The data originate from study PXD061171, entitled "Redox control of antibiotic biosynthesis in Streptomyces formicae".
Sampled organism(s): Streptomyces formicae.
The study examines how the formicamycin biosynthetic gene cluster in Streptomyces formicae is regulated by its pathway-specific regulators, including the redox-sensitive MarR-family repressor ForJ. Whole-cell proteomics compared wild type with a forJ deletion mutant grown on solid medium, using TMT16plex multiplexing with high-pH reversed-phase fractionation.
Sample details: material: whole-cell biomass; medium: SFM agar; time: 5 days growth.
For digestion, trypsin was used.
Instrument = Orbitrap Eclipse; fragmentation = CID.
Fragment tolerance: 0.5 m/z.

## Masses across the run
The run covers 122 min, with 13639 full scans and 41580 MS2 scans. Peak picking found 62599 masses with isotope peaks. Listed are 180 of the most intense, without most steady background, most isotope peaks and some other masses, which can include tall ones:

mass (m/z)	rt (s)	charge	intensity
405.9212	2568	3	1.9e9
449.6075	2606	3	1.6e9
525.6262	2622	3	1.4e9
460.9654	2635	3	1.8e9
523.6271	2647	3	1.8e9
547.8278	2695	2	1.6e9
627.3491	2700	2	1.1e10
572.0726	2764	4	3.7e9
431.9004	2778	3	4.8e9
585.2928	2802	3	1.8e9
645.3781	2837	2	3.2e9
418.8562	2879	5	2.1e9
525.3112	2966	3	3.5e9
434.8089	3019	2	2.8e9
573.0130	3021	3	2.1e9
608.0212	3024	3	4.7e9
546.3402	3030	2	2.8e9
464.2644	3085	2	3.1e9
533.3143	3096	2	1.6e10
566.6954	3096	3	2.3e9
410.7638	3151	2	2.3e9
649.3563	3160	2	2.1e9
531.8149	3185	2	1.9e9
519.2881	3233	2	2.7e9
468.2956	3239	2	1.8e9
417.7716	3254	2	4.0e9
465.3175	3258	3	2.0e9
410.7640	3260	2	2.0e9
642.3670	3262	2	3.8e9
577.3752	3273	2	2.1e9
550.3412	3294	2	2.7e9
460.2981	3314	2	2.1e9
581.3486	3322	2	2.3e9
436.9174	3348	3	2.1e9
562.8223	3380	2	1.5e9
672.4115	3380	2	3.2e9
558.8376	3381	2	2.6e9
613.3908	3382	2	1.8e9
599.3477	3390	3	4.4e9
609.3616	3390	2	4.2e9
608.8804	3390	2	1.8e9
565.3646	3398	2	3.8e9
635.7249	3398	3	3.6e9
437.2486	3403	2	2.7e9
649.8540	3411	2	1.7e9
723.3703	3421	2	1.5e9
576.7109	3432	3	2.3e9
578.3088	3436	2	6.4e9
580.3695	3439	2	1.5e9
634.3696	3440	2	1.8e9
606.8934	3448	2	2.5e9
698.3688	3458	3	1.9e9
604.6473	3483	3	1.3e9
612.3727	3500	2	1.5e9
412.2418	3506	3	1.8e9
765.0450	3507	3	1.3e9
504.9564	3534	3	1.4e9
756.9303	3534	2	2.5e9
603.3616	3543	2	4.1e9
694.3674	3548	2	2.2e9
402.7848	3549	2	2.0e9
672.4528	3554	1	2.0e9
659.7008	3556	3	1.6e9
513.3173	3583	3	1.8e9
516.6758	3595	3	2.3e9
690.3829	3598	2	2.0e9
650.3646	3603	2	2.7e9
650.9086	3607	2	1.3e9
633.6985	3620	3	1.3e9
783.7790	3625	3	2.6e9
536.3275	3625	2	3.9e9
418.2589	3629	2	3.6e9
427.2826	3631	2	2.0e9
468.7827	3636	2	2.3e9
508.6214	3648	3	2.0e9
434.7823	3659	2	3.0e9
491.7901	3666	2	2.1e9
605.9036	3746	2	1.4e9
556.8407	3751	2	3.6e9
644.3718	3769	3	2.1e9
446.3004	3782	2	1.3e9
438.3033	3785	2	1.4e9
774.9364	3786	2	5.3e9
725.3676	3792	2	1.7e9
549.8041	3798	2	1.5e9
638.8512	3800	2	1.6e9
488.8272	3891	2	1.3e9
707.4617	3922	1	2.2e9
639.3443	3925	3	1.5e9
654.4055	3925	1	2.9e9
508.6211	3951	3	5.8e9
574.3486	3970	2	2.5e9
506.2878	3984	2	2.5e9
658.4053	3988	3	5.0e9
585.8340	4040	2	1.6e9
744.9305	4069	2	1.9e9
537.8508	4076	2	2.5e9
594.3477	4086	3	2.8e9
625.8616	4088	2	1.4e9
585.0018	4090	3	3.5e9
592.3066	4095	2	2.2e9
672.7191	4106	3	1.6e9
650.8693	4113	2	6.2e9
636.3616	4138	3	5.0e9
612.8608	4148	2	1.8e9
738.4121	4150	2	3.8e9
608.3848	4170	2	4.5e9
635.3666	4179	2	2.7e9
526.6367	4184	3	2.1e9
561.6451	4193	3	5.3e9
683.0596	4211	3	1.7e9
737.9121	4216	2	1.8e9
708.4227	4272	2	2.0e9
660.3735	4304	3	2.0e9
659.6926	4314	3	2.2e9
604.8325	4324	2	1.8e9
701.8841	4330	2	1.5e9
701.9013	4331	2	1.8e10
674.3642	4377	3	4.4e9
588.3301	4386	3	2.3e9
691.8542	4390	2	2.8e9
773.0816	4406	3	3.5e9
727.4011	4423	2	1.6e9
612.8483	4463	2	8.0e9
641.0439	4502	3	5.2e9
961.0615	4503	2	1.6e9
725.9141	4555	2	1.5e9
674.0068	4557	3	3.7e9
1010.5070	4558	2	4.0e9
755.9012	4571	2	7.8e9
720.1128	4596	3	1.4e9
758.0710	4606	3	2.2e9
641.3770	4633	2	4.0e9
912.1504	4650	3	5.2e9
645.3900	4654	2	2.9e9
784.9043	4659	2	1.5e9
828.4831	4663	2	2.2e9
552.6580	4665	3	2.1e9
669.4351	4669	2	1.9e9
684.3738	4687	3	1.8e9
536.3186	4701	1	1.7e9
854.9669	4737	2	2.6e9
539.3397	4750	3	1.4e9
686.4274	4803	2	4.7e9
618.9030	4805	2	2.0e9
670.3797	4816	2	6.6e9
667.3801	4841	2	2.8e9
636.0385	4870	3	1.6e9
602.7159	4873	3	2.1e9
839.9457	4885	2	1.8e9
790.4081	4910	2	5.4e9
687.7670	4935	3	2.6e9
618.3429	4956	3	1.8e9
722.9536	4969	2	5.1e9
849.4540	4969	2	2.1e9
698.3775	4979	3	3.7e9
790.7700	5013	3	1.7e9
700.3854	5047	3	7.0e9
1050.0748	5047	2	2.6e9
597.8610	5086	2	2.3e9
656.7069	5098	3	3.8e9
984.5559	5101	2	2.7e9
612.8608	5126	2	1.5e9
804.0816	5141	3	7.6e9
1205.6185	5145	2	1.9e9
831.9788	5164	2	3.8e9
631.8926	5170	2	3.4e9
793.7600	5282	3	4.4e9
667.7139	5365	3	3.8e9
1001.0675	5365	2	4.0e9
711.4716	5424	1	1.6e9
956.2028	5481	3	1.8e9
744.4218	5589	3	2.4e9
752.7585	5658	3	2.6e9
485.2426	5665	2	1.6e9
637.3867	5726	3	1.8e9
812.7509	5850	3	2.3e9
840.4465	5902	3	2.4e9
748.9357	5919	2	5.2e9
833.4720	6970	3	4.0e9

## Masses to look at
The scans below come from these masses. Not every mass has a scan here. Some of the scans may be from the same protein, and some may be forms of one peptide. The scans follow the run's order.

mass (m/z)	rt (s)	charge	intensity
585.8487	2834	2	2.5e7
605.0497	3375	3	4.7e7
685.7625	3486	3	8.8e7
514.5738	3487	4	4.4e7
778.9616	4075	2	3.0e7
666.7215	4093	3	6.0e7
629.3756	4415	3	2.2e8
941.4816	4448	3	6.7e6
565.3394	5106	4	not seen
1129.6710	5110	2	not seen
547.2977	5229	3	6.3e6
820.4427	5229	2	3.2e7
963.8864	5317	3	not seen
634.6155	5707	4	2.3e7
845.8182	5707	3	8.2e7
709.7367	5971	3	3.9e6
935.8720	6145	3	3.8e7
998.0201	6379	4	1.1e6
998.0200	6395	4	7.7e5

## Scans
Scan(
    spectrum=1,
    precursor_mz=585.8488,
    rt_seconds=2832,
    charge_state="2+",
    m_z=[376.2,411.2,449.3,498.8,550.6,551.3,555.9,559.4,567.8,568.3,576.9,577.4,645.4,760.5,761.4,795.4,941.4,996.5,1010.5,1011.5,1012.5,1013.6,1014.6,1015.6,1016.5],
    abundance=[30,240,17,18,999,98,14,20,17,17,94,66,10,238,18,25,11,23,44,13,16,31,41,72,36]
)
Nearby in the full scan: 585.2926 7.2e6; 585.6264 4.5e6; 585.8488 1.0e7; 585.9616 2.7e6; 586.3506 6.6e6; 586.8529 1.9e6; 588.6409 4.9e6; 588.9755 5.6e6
Labelled peaks: y3 +HVR = 411.2, y7 = 795.4, b1 +(+304.21)-A = 376.2, b5 = 760.5, b7 +HV = 996.5, p-H2O(2+) = 576.9, b5 13C = 761.4
Likeliest peptide: (+304.21)-AGLVDHVR
Estimated confidence: 0.98
Protein: AAA+ ATPase domain-containing protein (KY5_5107c, A0A291QFB1)

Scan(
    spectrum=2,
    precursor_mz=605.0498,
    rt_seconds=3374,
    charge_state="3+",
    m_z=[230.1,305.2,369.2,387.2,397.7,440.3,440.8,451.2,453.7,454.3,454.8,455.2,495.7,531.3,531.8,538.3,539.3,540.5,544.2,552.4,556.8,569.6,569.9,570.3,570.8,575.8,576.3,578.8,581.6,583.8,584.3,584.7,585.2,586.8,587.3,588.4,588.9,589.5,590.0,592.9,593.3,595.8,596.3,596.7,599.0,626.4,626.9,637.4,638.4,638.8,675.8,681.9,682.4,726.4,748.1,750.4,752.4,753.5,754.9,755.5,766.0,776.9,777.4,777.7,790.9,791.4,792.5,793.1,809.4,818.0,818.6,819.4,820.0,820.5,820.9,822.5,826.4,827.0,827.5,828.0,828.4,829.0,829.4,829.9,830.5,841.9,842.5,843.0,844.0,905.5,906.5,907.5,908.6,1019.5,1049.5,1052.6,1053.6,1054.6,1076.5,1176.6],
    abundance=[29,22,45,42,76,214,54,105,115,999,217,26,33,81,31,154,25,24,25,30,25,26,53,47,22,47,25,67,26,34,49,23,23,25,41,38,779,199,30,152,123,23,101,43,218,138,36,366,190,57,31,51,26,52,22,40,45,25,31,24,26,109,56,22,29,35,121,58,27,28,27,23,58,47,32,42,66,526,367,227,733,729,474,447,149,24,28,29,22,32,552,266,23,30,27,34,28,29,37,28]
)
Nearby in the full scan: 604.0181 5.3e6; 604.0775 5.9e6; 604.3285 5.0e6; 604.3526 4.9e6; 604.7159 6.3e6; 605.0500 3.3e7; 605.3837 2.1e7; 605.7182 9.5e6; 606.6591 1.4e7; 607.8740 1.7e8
Labelled peaks: y1 +K(+304.21) = 451.2, y2 +S = 538.3, y3 +V = 637.4, y4 +D = 752.4, y5 +G = 809.4, y6 +P = 906.5, y6(2+) = 453.7, y7 +L = 1019.5, y8 +G = 1076.5, b5(2+) = 531.3, b6 +D = 1176.6, b6(2+) = 588.9, y5-NH3 = 792.5, p-H2O(3+) = 599.0, y2 13C = 539.3, y4 13C = 753.5
Likeliest peptide: (+304.21)-K(+304.21)GLPGDVSK(+304.21)
Estimated confidence: 0.99
Protein: Pyruvate kinase (KY5_5549c, A0A291QGB3)

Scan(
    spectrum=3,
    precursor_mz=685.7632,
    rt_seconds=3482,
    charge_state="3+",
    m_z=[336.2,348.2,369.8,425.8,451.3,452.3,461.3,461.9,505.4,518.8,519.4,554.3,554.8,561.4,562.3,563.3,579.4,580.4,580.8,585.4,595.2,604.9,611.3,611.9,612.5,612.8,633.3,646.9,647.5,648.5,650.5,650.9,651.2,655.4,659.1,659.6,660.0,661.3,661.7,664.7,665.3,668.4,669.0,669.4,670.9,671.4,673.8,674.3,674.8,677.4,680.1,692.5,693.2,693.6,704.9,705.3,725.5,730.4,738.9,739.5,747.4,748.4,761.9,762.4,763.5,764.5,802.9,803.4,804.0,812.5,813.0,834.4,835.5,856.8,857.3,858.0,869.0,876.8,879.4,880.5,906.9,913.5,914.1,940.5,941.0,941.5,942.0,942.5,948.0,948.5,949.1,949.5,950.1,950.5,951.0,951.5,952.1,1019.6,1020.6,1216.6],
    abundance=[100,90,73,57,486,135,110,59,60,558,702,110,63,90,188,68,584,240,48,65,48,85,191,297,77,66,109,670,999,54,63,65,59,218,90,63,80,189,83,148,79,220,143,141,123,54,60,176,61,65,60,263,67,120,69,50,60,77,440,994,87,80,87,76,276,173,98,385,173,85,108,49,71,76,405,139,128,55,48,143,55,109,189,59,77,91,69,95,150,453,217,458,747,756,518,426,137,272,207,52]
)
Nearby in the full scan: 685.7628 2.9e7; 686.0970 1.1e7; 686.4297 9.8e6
Labelled peaks: y1 +K(+304.21) = 451.3, y2 +Q = 579.4, y3 +I = 692.5, y4 +A = 763.5, y6 +NA = 948.5, y7 +A = 1019.6, b2(2+) +(+304.21)-K(+304.21)I = 425.8, b3(2+) +A = 461.3, b4(2+) +D = 518.8, b5(2+) +A = 554.3, b6(2+) +N = 611.3, b7(2+) +A = 646.9, b9(2+) +AI = 738.9, b10(2+) +Q = 803.4, y2-H2O = 561.4, y2-NH3 = 562.3, y1 13C = 452.3, y2-NH3 13C = 563.3, y2 13C = 580.4, y4 13C = 764.5, y7 13C = 1020.6
Likeliest peptide: (+304.21)-K(+304.21)IADANAAIQK(+304.21)
Estimated confidence: 0.99
Protein: Small secreted protein (KY5_4363, A0A291QCF2)

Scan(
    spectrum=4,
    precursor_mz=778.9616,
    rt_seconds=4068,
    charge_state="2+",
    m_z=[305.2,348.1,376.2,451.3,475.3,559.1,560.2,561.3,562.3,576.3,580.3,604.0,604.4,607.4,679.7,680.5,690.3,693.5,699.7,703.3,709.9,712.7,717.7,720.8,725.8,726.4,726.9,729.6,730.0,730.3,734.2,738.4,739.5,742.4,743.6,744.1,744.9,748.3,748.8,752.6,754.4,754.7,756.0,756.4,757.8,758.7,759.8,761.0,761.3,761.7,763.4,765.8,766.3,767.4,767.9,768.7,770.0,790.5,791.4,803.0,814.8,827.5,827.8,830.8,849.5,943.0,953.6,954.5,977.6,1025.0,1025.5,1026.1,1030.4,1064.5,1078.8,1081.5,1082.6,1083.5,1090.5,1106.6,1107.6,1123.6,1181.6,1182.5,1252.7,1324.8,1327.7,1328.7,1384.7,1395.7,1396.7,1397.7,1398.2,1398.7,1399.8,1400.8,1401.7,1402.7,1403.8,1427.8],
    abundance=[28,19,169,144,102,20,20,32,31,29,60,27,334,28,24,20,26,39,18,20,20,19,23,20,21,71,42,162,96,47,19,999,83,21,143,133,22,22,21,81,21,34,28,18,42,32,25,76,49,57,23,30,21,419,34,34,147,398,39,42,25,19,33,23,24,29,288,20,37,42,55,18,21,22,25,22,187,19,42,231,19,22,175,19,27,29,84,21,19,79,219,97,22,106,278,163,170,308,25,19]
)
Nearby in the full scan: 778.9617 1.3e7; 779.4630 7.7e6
Labelled peaks: y1 +K(+304.21) = 451.3, y2 +E = 580.3, y3 +L = 693.5, y4 +P = 790.5, y5 +Y = 953.6, y6 +E = 1082.6, y7 +V = 1181.6, b1 +(+304.21)-A = 376.2, b2 +V = 475.3, b3 +E = 604.4, b4 +Y = 767.4, b6 +PL = 977.6, b7 +E = 1106.6, y6-H2O = 1064.5, a3 = 576.3, p-H2O(2+) = 770.0, y4 13C = 791.4, y5 13C = 954.5, y6 13C = 1083.5, b7 13C = 1107.6, y7 13C = 1182.5
Likeliest peptide: (+304.21)-AVEYPLEK(+304.21)
Estimated confidence: 0.99
Protein: Pyruvate kinase (KY5_5549c, A0A291QGB3)

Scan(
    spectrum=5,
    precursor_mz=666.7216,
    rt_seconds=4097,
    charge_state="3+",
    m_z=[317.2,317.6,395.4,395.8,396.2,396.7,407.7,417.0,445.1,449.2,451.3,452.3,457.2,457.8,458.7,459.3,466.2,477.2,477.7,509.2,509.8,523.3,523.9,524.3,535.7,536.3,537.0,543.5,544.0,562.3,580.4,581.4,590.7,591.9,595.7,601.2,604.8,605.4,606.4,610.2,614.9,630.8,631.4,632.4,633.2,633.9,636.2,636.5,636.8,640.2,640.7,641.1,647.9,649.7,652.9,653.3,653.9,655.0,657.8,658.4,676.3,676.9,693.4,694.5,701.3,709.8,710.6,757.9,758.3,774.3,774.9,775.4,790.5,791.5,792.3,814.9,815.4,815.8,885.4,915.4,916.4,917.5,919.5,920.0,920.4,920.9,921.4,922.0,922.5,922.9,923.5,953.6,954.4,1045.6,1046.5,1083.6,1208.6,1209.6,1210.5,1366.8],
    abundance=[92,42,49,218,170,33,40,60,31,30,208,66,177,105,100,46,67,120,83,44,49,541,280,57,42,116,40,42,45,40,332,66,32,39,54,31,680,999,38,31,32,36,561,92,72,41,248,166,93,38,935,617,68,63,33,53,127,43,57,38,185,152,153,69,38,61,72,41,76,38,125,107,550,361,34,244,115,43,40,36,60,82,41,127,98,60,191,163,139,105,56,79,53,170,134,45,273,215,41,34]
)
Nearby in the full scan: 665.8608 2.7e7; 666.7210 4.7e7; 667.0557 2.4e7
Relative to scan 4, this peptide measures about 441.23 Da heavier. Recurring here: scan 4's y1, y2, y3, y4 and y5. Shifted by that mass: scan 4's b3 to 1045.6 (b7 here), b4 to 1208.6 (b8 here).
Labelled peaks: y1 +K(+304.21) = 451.3, y2 +E = 580.4, y3 +L = 693.4, y4 +P = 790.5, y4(2+) = 395.8, y5 +Y = 953.6, y5(2+) = 477.2, b3(2+) +(+304.21)-RGD = 317.2, b7 = 1045.6, b7(2+) = 523.3, b8 +Y = 1208.6, b8(2+) = 604.8, b9(2+) +P = 653.3, b11(2+) +LE = 774.9, y2-H2O = 562.3, y3-NH3 = 676.3, y1 13C = 452.3, y2 13C = 581.4, y3 13C = 694.5, y4 13C = 791.5, y5 13C = 954.4, b7 13C = 1046.5, b8 13C = 1209.6
Likeliest peptide: (+304.21)-RGDLAVEYPLEK(+304.21)
Estimated confidence: 0.99
Protein: Pyruvate kinase (KY5_5549c, A0A291QGB3)

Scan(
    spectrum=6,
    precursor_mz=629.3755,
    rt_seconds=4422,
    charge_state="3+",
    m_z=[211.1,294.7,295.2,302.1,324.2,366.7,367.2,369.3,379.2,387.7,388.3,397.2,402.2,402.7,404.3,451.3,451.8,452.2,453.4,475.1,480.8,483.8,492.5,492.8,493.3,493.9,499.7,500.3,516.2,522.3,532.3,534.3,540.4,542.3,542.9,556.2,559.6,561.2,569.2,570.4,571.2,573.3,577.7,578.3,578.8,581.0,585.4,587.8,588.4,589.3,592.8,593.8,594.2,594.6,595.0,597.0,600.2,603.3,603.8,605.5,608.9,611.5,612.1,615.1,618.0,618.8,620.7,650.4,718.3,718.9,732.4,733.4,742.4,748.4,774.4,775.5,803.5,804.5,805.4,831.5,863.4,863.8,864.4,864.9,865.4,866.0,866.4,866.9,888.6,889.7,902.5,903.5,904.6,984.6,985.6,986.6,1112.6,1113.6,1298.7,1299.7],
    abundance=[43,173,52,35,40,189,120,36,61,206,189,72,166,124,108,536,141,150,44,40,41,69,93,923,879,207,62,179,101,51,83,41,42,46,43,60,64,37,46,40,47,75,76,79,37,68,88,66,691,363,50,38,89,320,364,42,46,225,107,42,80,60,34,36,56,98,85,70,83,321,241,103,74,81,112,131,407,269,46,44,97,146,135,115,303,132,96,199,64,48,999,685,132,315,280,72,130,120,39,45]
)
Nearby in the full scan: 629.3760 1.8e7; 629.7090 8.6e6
Labelled peaks: y1 +K(+304.21) = 451.3, y2 +H = 588.4, y2(2+) = 294.7, y3 +W = 774.4, y5 +PL = 984.6, y5(2+) = 492.8, y6(2+) +V = 542.3, b1 +(+304.21)-V = 404.3, b3 +AG = 532.3, b4 +A = 603.3, b5 +E = 732.4, b6 +A = 803.5, b6(2+) = 402.2, b7 +V = 902.5, b7(2+) = 451.8, b8(2+) +P = 500.3, b9 +L = 1112.6, b10 +W = 1298.7, b11(2+) +H = 718.3, b4-H2O = 585.4, b5 13C = 733.4, b6 13C = 804.5, b7 13C = 903.5
Likeliest peptide: (+304.21)-VAGAEAVPLWHK(+304.21)
Estimated confidence: 0.99
Protein: Phosphoribosylformylglycinamidine synthase subunit PurQ (purQ, A0A291QBR7)

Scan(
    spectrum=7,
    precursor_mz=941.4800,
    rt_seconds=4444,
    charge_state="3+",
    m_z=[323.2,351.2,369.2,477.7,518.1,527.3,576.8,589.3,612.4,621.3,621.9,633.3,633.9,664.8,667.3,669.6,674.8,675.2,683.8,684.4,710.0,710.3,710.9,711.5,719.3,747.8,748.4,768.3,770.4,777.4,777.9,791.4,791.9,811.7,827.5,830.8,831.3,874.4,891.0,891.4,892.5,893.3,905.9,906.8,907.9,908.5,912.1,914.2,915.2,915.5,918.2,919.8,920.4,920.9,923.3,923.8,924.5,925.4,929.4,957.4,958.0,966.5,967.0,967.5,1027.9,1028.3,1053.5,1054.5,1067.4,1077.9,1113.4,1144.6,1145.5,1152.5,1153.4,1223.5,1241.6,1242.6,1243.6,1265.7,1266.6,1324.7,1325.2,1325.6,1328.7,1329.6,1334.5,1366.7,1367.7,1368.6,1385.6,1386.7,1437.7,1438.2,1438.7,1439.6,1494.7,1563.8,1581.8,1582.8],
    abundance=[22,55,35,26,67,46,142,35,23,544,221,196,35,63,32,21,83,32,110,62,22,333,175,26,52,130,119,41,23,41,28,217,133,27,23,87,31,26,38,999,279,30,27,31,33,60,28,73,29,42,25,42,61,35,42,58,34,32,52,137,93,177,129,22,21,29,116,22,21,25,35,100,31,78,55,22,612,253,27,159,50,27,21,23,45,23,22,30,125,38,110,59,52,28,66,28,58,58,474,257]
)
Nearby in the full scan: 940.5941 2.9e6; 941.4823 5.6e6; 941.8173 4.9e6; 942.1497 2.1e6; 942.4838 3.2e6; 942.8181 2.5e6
Labelled peaks: y8 = 891.4, y11 +PGV = 1144.6, y12 +P = 1241.6, y12(2+) = 621.3, y13 +S = 1328.7, y13(2+) = 664.8, y14 +G = 1385.6, b7 = 1053.5, b8 +V = 1152.5, b8(2+) = 576.8, b9 +I = 1265.7, b9(2+) = 633.3, b10 +T = 1366.7, b10(2+) = 683.8, b11 +A = 1437.7, b12 +G = 1494.7, b12(2+) = 747.8, b13 +S = 1581.8, b13(2+) = 791.4, b17(2+) = 966.5, b24(2+) = 1324.7, y8-NH3 = 874.4, y14-H2O = 1367.7, y15-H2O = 1438.7, b13-H2O = 1563.8, b14-H2O(2+) = 830.8, b17-H2O(2+) = 957.4, a4 = 710.3, y8 13C = 892.5, b7 13C = 1054.5, y11 13C = 1145.5, b8 13C = 1153.4, y12 13C = 1242.6, b9 13C = 1266.6, y13 13C = 1329.6, y14 13C = 1386.7, y15-H2O 13C = 1439.6, b13 13C = 1582.8
Likeliest peptide: (+304.21)-FNDGDTVVITAGSPPGVPGTTNM(+15.99)VR
Estimated confidence: 0.90
Protein: Pyruvate kinase (KY5_5549c, A0A291QGB3)

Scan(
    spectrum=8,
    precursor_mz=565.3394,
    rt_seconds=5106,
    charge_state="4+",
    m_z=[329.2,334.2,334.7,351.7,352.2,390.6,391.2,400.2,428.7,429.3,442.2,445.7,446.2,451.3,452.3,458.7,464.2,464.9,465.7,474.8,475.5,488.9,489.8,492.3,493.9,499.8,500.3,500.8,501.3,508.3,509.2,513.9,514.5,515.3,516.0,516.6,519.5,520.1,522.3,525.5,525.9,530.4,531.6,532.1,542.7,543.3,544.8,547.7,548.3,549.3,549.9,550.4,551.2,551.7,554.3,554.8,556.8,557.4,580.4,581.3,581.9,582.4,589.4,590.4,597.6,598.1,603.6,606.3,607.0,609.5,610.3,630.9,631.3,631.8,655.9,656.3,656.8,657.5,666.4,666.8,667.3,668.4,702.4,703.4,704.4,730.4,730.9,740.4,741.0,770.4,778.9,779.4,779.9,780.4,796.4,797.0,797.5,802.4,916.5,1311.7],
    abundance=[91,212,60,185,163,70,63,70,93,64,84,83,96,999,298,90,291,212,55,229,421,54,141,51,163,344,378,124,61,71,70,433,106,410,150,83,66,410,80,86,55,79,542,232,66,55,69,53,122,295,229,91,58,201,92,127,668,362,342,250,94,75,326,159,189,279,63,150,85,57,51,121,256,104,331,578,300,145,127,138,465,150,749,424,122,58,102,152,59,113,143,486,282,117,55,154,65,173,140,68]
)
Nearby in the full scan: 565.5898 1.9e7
Labelled peaks: y1 +K(+304.21) = 451.3, y2 +E = 580.4, y3 +S = 667.3, y4 +L = 780.4, y4(2+) = 390.6, y6(2+) +PA = 474.8, y9(2+) +VNV = 631.3, y10(2+) +A = 666.4, y12(2+) +GA = 730.4, y13(2+) +P = 779.4, b3 +(+304.21)-GIN = 589.4, b4 +L = 702.4, b8(2+) = 500.3, b9(2+) +V = 549.3, b10(2+) +N = 606.3, b11(2+) +V = 656.3, b14(2+) +PAL = 797.0, a1 or y3(2+) = 334.2, y1 13C = 452.3, b3 13C = 590.4, y3 13C = 668.4, b4 13C = 703.4
Likeliest peptide: (+304.21)-GINLPGAAVNVPALSEK(+304.21)
Estimated confidence: 0.99
Protein: Pyruvate kinase (KY5_5549c, A0A291QGB3)

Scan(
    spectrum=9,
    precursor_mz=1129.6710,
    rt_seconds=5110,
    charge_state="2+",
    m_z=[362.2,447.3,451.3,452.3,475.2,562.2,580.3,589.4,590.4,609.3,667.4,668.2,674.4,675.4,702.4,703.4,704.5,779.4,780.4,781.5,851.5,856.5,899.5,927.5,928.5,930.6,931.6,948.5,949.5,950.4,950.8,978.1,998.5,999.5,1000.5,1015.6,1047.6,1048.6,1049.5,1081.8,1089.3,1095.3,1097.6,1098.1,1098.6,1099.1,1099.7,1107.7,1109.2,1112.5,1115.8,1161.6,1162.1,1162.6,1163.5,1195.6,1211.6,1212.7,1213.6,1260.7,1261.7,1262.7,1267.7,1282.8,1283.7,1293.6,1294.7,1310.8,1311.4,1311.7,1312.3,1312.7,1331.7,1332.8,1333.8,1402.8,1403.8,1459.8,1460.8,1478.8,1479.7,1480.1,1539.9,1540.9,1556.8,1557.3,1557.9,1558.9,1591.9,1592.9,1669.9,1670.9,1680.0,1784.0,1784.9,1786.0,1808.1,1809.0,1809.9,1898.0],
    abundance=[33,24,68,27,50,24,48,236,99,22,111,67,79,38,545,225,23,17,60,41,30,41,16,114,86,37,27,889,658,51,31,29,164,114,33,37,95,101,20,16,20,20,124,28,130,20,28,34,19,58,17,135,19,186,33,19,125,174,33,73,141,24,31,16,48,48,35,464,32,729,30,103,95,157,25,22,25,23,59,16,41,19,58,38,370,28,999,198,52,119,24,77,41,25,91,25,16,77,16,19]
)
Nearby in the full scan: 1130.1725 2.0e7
Same neutral mass as scan 8, at another charge and at about the same time. Recurring here: scan 8's b3, b4, y1, y2, y3 and y4.
Labelled peaks: y1 +K(+304.21) = 451.3, y2 +E = 580.3, y3 +S = 667.4, y4 +L = 780.4, y5 +A = 851.5, y6 +P = 948.5, y7 +V = 1047.6, y8 +N = 1161.6, y9 +V = 1260.7, y10 +A = 1331.7, y11 +A = 1402.8, y12 +G = 1459.8, y13 +P = 1556.8, y14 +L = 1669.9, y15 +N = 1784.0, b1 +(+304.21)-G = 362.2, b2 +I = 475.2, b3 +N = 589.4, b4 +L = 702.4, b6 +PG = 856.5, b7 +A = 927.5, b8 +A = 998.5, b9 +V = 1097.6, b10 +N = 1211.6, b11 +V = 1310.8, b13 +PA = 1478.8, b14 +L = 1591.9, b16 +SE = 1808.1, y6-H2O = 930.6, y13-NH3 = 1539.9, b11-NH3 = 1293.6, b13-H2O = 1460.8, a2 = 447.3, a4 = 674.4, a7 = 899.5, y1 13C = 452.3, b3 13C = 590.4, b4 13C = 703.4, b7 13C = 928.5, y6 13C = 949.5, b8 13C = 999.5, b11-NH3 13C = 1294.7, y13-NH3 13C = 1540.9
Likeliest peptide: (+304.21)-GINLPGAAVNVPALSEK(+304.21)
Estimated confidence: 0.99
Protein: Pyruvate kinase (KY5_5549c, A0A291QGB3)

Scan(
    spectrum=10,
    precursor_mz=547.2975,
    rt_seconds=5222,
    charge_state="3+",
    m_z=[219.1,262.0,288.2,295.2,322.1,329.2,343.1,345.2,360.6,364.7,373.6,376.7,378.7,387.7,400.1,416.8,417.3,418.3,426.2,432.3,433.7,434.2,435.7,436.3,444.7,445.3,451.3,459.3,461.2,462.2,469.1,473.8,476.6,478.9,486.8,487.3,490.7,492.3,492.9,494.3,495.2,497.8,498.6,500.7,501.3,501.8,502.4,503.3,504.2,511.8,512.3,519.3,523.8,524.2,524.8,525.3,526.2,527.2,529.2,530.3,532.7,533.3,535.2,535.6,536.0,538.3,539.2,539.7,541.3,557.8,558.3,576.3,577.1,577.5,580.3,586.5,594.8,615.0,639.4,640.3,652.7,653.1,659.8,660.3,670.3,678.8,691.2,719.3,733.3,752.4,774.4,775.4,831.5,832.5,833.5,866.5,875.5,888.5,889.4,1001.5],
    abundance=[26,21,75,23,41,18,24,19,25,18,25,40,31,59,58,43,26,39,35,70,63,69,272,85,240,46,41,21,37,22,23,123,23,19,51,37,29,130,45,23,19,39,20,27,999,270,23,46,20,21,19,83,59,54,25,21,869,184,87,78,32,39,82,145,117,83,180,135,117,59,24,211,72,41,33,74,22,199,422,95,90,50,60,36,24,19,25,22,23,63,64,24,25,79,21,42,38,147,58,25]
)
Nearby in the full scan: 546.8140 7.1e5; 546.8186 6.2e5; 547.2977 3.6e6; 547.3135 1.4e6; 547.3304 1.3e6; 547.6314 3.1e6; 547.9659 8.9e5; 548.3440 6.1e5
Labelled peaks: y2 +FR = 322.1, y4 +GM(+15.99) = 526.2, y5 +L = 639.4, y6 +L = 752.4, y7 +N = 866.5, b2 +(+304.21)-GV = 461.2, b3 +D = 576.3, b5 +PT = 774.4, b6 +N = 888.5, b6(2+) = 444.7, b7 +L = 1001.5, b7(2+) = 501.3, b6-H2O(2+) = 435.7, b7-H2O(2+) = 492.3, p-H2O(3+) = 541.3, y4 13C = 527.2, y5 13C = 640.3, b5 13C = 775.4, b6 13C = 889.4
Likeliest peptide: (+304.21)-GVDPTNLLGM(+15.99)FR
Estimated confidence: 0.99
Protein: Pyruvate dehydrogenase (Acetyl-transferring) E1 component subunit alpha (pdhA, A0ABY3WCA3)

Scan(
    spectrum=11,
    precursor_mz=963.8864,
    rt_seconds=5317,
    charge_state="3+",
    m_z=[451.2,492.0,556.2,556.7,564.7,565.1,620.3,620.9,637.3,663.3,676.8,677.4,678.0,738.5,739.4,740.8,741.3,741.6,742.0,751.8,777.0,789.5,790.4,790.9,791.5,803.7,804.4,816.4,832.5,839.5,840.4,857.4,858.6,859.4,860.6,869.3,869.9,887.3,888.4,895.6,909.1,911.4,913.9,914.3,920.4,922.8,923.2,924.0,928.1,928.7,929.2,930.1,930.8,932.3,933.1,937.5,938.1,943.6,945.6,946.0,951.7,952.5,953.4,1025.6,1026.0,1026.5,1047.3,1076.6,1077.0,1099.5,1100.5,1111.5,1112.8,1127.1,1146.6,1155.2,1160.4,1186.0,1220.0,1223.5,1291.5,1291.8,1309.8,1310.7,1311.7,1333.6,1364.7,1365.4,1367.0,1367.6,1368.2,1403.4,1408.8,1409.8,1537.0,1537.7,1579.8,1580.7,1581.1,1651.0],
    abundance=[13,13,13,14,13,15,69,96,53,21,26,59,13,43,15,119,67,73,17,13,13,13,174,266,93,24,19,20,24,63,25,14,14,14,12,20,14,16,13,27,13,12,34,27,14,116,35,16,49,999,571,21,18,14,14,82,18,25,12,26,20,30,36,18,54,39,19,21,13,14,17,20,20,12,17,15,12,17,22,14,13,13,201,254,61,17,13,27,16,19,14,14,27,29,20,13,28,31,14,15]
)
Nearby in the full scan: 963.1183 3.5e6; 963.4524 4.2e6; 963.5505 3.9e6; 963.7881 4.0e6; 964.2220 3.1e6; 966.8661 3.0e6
Labelled peaks: nothing assigned
Likeliest peptide: not identified

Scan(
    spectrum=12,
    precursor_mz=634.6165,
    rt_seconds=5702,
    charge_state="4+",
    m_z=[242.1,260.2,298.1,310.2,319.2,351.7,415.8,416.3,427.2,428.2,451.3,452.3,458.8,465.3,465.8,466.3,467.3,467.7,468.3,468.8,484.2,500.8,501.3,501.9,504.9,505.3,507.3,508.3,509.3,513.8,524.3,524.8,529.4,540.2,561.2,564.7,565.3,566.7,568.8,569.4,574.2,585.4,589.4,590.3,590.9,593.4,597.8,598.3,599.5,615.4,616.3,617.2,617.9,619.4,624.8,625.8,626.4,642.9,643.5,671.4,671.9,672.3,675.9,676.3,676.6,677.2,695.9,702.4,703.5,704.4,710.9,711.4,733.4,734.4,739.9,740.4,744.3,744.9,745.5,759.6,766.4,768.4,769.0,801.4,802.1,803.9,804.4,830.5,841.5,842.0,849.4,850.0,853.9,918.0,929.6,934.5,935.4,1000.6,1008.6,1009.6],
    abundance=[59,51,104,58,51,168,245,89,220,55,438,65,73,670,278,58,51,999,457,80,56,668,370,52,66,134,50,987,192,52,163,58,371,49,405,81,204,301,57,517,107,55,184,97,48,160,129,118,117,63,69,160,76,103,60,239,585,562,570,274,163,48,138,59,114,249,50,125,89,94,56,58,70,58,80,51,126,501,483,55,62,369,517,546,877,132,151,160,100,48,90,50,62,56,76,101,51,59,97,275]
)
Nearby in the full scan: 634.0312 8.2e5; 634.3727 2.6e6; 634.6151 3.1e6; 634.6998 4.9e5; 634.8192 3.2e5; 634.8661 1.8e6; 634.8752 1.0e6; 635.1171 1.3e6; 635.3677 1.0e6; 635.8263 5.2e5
Labelled peaks: y1 +K(+304.21) = 451.3, y2 +G = 508.3, y4 +EE = 766.4, y6 +PA = 934.5, y6(2+) = 467.7, y7(2+) +L = 524.3, y8(2+) +F = 597.8, y9(2+) +G = 626.4, y10(2+) +V = 675.9, y11(2+) +Q = 739.9, y12(2+) +G = 768.4, y13(2+) +A = 804.4, b3 +(+304.21)-GNI = 589.4, b4 +L = 702.4, b5 +Q = 830.5, b6 +V = 929.6, b7 +A = 1000.6, b9(2+) +GQ = 593.4, b10(2+) +V = 642.9, b11(2+) +G = 671.4, b12(2+) +F = 744.9, b13(2+) +L = 801.4, b14(2+) +P = 850.0, y3-H2O = 619.4, a3 = 561.2, y1 13C = 452.3, y2 13C = 509.3, y6 13C = 935.4
Likeliest peptide: (+304.21)-GNILQVAGQVGFLPAEEGK(+304.21)
Estimated confidence: 0.99
Protein: Bona fide RidA/YjgF/TdcF/RutC subgroup (KY5_5130, A0A291QF16)

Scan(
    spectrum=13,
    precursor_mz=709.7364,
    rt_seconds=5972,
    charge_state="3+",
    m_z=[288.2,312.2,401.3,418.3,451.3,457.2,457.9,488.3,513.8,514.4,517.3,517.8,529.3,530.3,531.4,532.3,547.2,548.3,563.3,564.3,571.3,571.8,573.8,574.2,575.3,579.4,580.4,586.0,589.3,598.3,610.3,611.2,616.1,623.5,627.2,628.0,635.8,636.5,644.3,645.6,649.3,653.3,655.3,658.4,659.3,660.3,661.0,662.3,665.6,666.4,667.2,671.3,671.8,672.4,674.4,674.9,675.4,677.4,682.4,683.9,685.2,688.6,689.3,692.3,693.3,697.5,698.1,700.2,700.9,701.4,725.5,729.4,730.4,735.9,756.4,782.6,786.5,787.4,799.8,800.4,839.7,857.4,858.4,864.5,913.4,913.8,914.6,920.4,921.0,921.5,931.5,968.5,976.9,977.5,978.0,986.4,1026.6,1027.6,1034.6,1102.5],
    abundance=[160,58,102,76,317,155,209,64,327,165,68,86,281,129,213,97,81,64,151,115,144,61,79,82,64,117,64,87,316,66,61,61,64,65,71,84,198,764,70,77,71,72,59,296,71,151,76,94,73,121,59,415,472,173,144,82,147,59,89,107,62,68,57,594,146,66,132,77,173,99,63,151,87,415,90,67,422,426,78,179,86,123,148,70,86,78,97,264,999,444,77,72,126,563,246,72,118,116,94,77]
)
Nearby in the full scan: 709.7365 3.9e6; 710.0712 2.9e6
Labelled peaks: y2 +LR = 288.2, y3 +L = 401.3, y4 +Q = 529.3, y5 +E = 658.4, y6 +A = 729.4, y7 +G = 786.5, y8 +A = 857.4, y13(2+) = 700.9, b1 +(+304.21)-L = 418.3, b2 +L = 531.4, b7 = 1026.6, b7(2+) = 513.8, b8(2+) +D = 571.3, b9(2+) +E = 635.8, b10(2+) +A = 671.8, b12(2+) +GA = 735.9, b13(2+) +E = 800.4, b15(2+) +QL = 921.0, b16(2+) +L = 977.5, b10-H2O(2+) = 662.3, y4 13C = 530.3, b2 13C = 532.3, y5 13C = 659.3, y6 13C = 730.4
Likeliest peptide: (+304.21)-LLPVDALDEAGAEQLLR
Estimated confidence: 0.99
Protein: AAA+ ATPase domain-containing protein (KY5_5107c, A0A291QFB1)

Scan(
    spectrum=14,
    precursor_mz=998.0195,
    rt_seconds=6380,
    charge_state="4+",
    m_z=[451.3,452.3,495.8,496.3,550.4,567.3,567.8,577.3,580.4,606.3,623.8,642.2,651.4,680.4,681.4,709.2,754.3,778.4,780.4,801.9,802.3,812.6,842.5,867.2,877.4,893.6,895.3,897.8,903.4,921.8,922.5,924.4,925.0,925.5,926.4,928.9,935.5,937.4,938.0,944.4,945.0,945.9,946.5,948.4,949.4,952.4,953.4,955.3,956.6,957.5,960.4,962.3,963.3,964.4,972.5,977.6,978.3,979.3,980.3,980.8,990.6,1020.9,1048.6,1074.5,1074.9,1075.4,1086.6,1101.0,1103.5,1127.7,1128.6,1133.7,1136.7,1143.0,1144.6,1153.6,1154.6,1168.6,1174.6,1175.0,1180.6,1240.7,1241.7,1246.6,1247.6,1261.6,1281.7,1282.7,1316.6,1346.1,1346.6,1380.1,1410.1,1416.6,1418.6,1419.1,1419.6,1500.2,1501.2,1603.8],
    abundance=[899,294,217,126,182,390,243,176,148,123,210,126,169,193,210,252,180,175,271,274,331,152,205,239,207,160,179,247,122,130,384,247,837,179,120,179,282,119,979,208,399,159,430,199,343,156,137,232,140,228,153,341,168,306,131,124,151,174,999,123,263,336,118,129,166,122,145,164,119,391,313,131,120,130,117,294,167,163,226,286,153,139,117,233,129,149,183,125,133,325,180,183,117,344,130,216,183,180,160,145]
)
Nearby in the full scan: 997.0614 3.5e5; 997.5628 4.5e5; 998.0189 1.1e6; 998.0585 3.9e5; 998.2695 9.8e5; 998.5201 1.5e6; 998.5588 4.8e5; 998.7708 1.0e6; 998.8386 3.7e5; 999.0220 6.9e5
Labelled peaks: y1 +K(+304.21) = 451.3, y2 +V = 550.4, y3 +T = 651.4, y4 +E = 780.4, y5 +I = 893.6, y6 +P = 990.6, y7 +Y = 1153.6, y9 +GA = 1281.7, b5 = 778.4, b6 +V = 877.4, b7 +A = 948.4, b9 +NA = 1133.7, b10 +I = 1246.6, b17(2+) = 944.4, b19(2+) +M(+15.99)L = 1074.5, b23(2+) = 1261.6, b27(2+) = 1418.6, b28(2+) +Y = 1500.2, y19(2+) or y7-NH3 = 1136.7, y1 13C = 452.3, y7 13C = 1154.6, b10 13C = 1247.6, y9 13C = 1282.7
Likeliest peptide: (+304.21)-AEASDVANAILDGADAVM(+15.99)LSAESSVGAYPIETVK(+304.21)
Estimated confidence: 0.99
Protein: Pyruvate kinase (KY5_5549c, A0A291QGB3)

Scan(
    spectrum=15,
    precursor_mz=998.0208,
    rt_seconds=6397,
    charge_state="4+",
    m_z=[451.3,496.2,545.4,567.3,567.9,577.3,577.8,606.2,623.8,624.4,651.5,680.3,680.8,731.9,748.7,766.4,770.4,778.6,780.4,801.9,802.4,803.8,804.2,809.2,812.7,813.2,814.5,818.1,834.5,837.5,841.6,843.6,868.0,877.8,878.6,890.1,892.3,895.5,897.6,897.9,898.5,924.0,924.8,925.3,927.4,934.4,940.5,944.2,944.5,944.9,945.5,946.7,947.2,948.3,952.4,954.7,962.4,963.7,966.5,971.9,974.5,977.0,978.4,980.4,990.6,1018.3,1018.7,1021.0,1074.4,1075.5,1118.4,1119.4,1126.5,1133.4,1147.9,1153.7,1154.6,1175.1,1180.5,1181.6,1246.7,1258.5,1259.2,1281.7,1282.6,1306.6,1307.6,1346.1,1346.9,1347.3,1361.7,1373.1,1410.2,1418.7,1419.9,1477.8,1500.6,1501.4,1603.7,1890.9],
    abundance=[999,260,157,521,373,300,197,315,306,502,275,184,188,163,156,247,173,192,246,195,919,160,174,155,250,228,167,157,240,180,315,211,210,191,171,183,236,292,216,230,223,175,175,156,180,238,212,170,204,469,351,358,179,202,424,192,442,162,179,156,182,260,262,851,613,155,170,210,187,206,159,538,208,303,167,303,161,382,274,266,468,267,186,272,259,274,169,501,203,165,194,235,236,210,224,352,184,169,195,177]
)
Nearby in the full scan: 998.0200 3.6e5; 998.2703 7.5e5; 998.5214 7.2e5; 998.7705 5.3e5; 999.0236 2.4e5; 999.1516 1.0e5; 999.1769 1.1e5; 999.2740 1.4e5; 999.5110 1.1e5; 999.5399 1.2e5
The same precursor as scan 14 and at about the same time. Recurring here: scan 14's b27(2+), b28(2+), y1, y3, y4, y6, y7 and y9.
Labelled peaks: y1 +K(+304.21) = 451.3, y3 +TV = 651.5, y4 +E = 780.4, y6 +PI = 990.6, y7 +Y = 1153.7, y7(2+) = 577.3, y9 +GA = 1281.7, y22(2+) = 1258.5, b7 = 948.3, b9 +NA = 1133.4, b10 +I = 1246.7, b17(2+) = 944.9, b18(2+) +M(+15.99) = 1018.3, b19(2+) +L = 1074.4, b20(2+) +S = 1118.4, b27(2+) = 1418.7, b28(2+) +Y = 1500.6, y7 13C = 1154.6, y9 13C = 1282.6
Likeliest peptide: (+304.21)-AEASDVANAILDGADAVM(+15.99)LSAESSVGAYPIETVK(+304.21)
Estimated confidence: 0.90
Protein: Pyruvate kinase (KY5_5549c, A0A291QGB3)

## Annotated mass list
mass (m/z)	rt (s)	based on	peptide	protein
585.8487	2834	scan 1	(+304.21)-AGLVDHVR	AAA+ ATPase domain-containing protein (A0A291QFB1)
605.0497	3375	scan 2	(+304.21)-K(+304.21)GLPGDVSK(+304.21)	Pyruvate kinase (A0A291QGB3)
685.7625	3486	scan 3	(+304.21)-K(+304.21)IADANAAIQK(+304.21)	Small secreted protein (A0A291QCF2)
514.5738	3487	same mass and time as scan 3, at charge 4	(+304.21)-K(+304.21)IADANAAIQK(+304.21)	Small secreted protein (A0A291QCF2)
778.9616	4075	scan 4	(+304.21)-AVEYPLEK(+304.21)	Pyruvate kinase (A0A291QGB3)
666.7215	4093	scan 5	(+304.21)-RGDLAVEYPLEK(+304.21)	Pyruvate kinase (A0A291QGB3)
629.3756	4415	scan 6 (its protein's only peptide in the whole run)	(+304.21)-VAGAEAVPLWHK(+304.21)	purQ (rests on one peptide)
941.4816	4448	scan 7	(+304.21)-FNDGDTVVITAGSPPGVPGTTNM(+15.99)VR	Pyruvate kinase (A0A291QGB3)
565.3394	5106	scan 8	(+304.21)-GINLPGAAVNVPALSEK(+304.21)	Pyruvate kinase (A0A291QGB3)
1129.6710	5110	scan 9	(+304.21)-GINLPGAAVNVPALSEK(+304.21)	Pyruvate kinase (A0A291QGB3)
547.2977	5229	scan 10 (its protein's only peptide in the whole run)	(+304.21)-GVDPTNLLGM(+15.99)FR	pdhA (rests on one peptide)
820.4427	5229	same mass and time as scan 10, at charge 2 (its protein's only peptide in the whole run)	(+304.21)-GVDPTNLLGM(+15.99)FR	pdhA (rests on one peptide)
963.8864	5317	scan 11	no label	-
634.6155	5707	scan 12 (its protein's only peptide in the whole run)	(+304.21)-GNILQVAGQVGFLPAEEGK(+304.21)	Bona fide RidA/YjgF/TdcF/RutC subgroup (A0A291QF16) (rests on one peptide)
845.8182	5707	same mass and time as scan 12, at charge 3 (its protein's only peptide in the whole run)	(+304.21)-GNILQVAGQVGFLPAEEGK(+304.21)	Bona fide RidA/YjgF/TdcF/RutC subgroup (A0A291QF16) (rests on one peptide)
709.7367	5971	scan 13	(+304.21)-LLPVDALDEAGAEQLLR	AAA+ ATPase domain-containing protein (A0A291QFB1)
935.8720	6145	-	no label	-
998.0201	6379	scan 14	(+304.21)-AEASDVANAILDGADAVM(+15.99)LSAESSVGAYPIETVK(+304.21)	Pyruvate kinase (A0A291QGB3)
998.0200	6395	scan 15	(+304.21)-AEASDVANAILDGADAVM(+15.99)LSAESSVGAYPIETVK(+304.21)	Pyruvate kinase (A0A291QGB3)

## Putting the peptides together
- Scans 1 and 13: 2 peptides of AAA+ ATPase domain-containing protein (KY5_5107c, A0A291QFB1). These scans cover residues 412-428 and 541-548 of its 1100 residues.
- Scans 2, 4, 5, 7, 8, 9, 14 and 15: 6 peptides of Pyruvate kinase (KY5_5549c, A0A291QGB3). These scans cover residues 109-117, 155-171, 241-252, 290-323 and 442-466 of its 476 residues.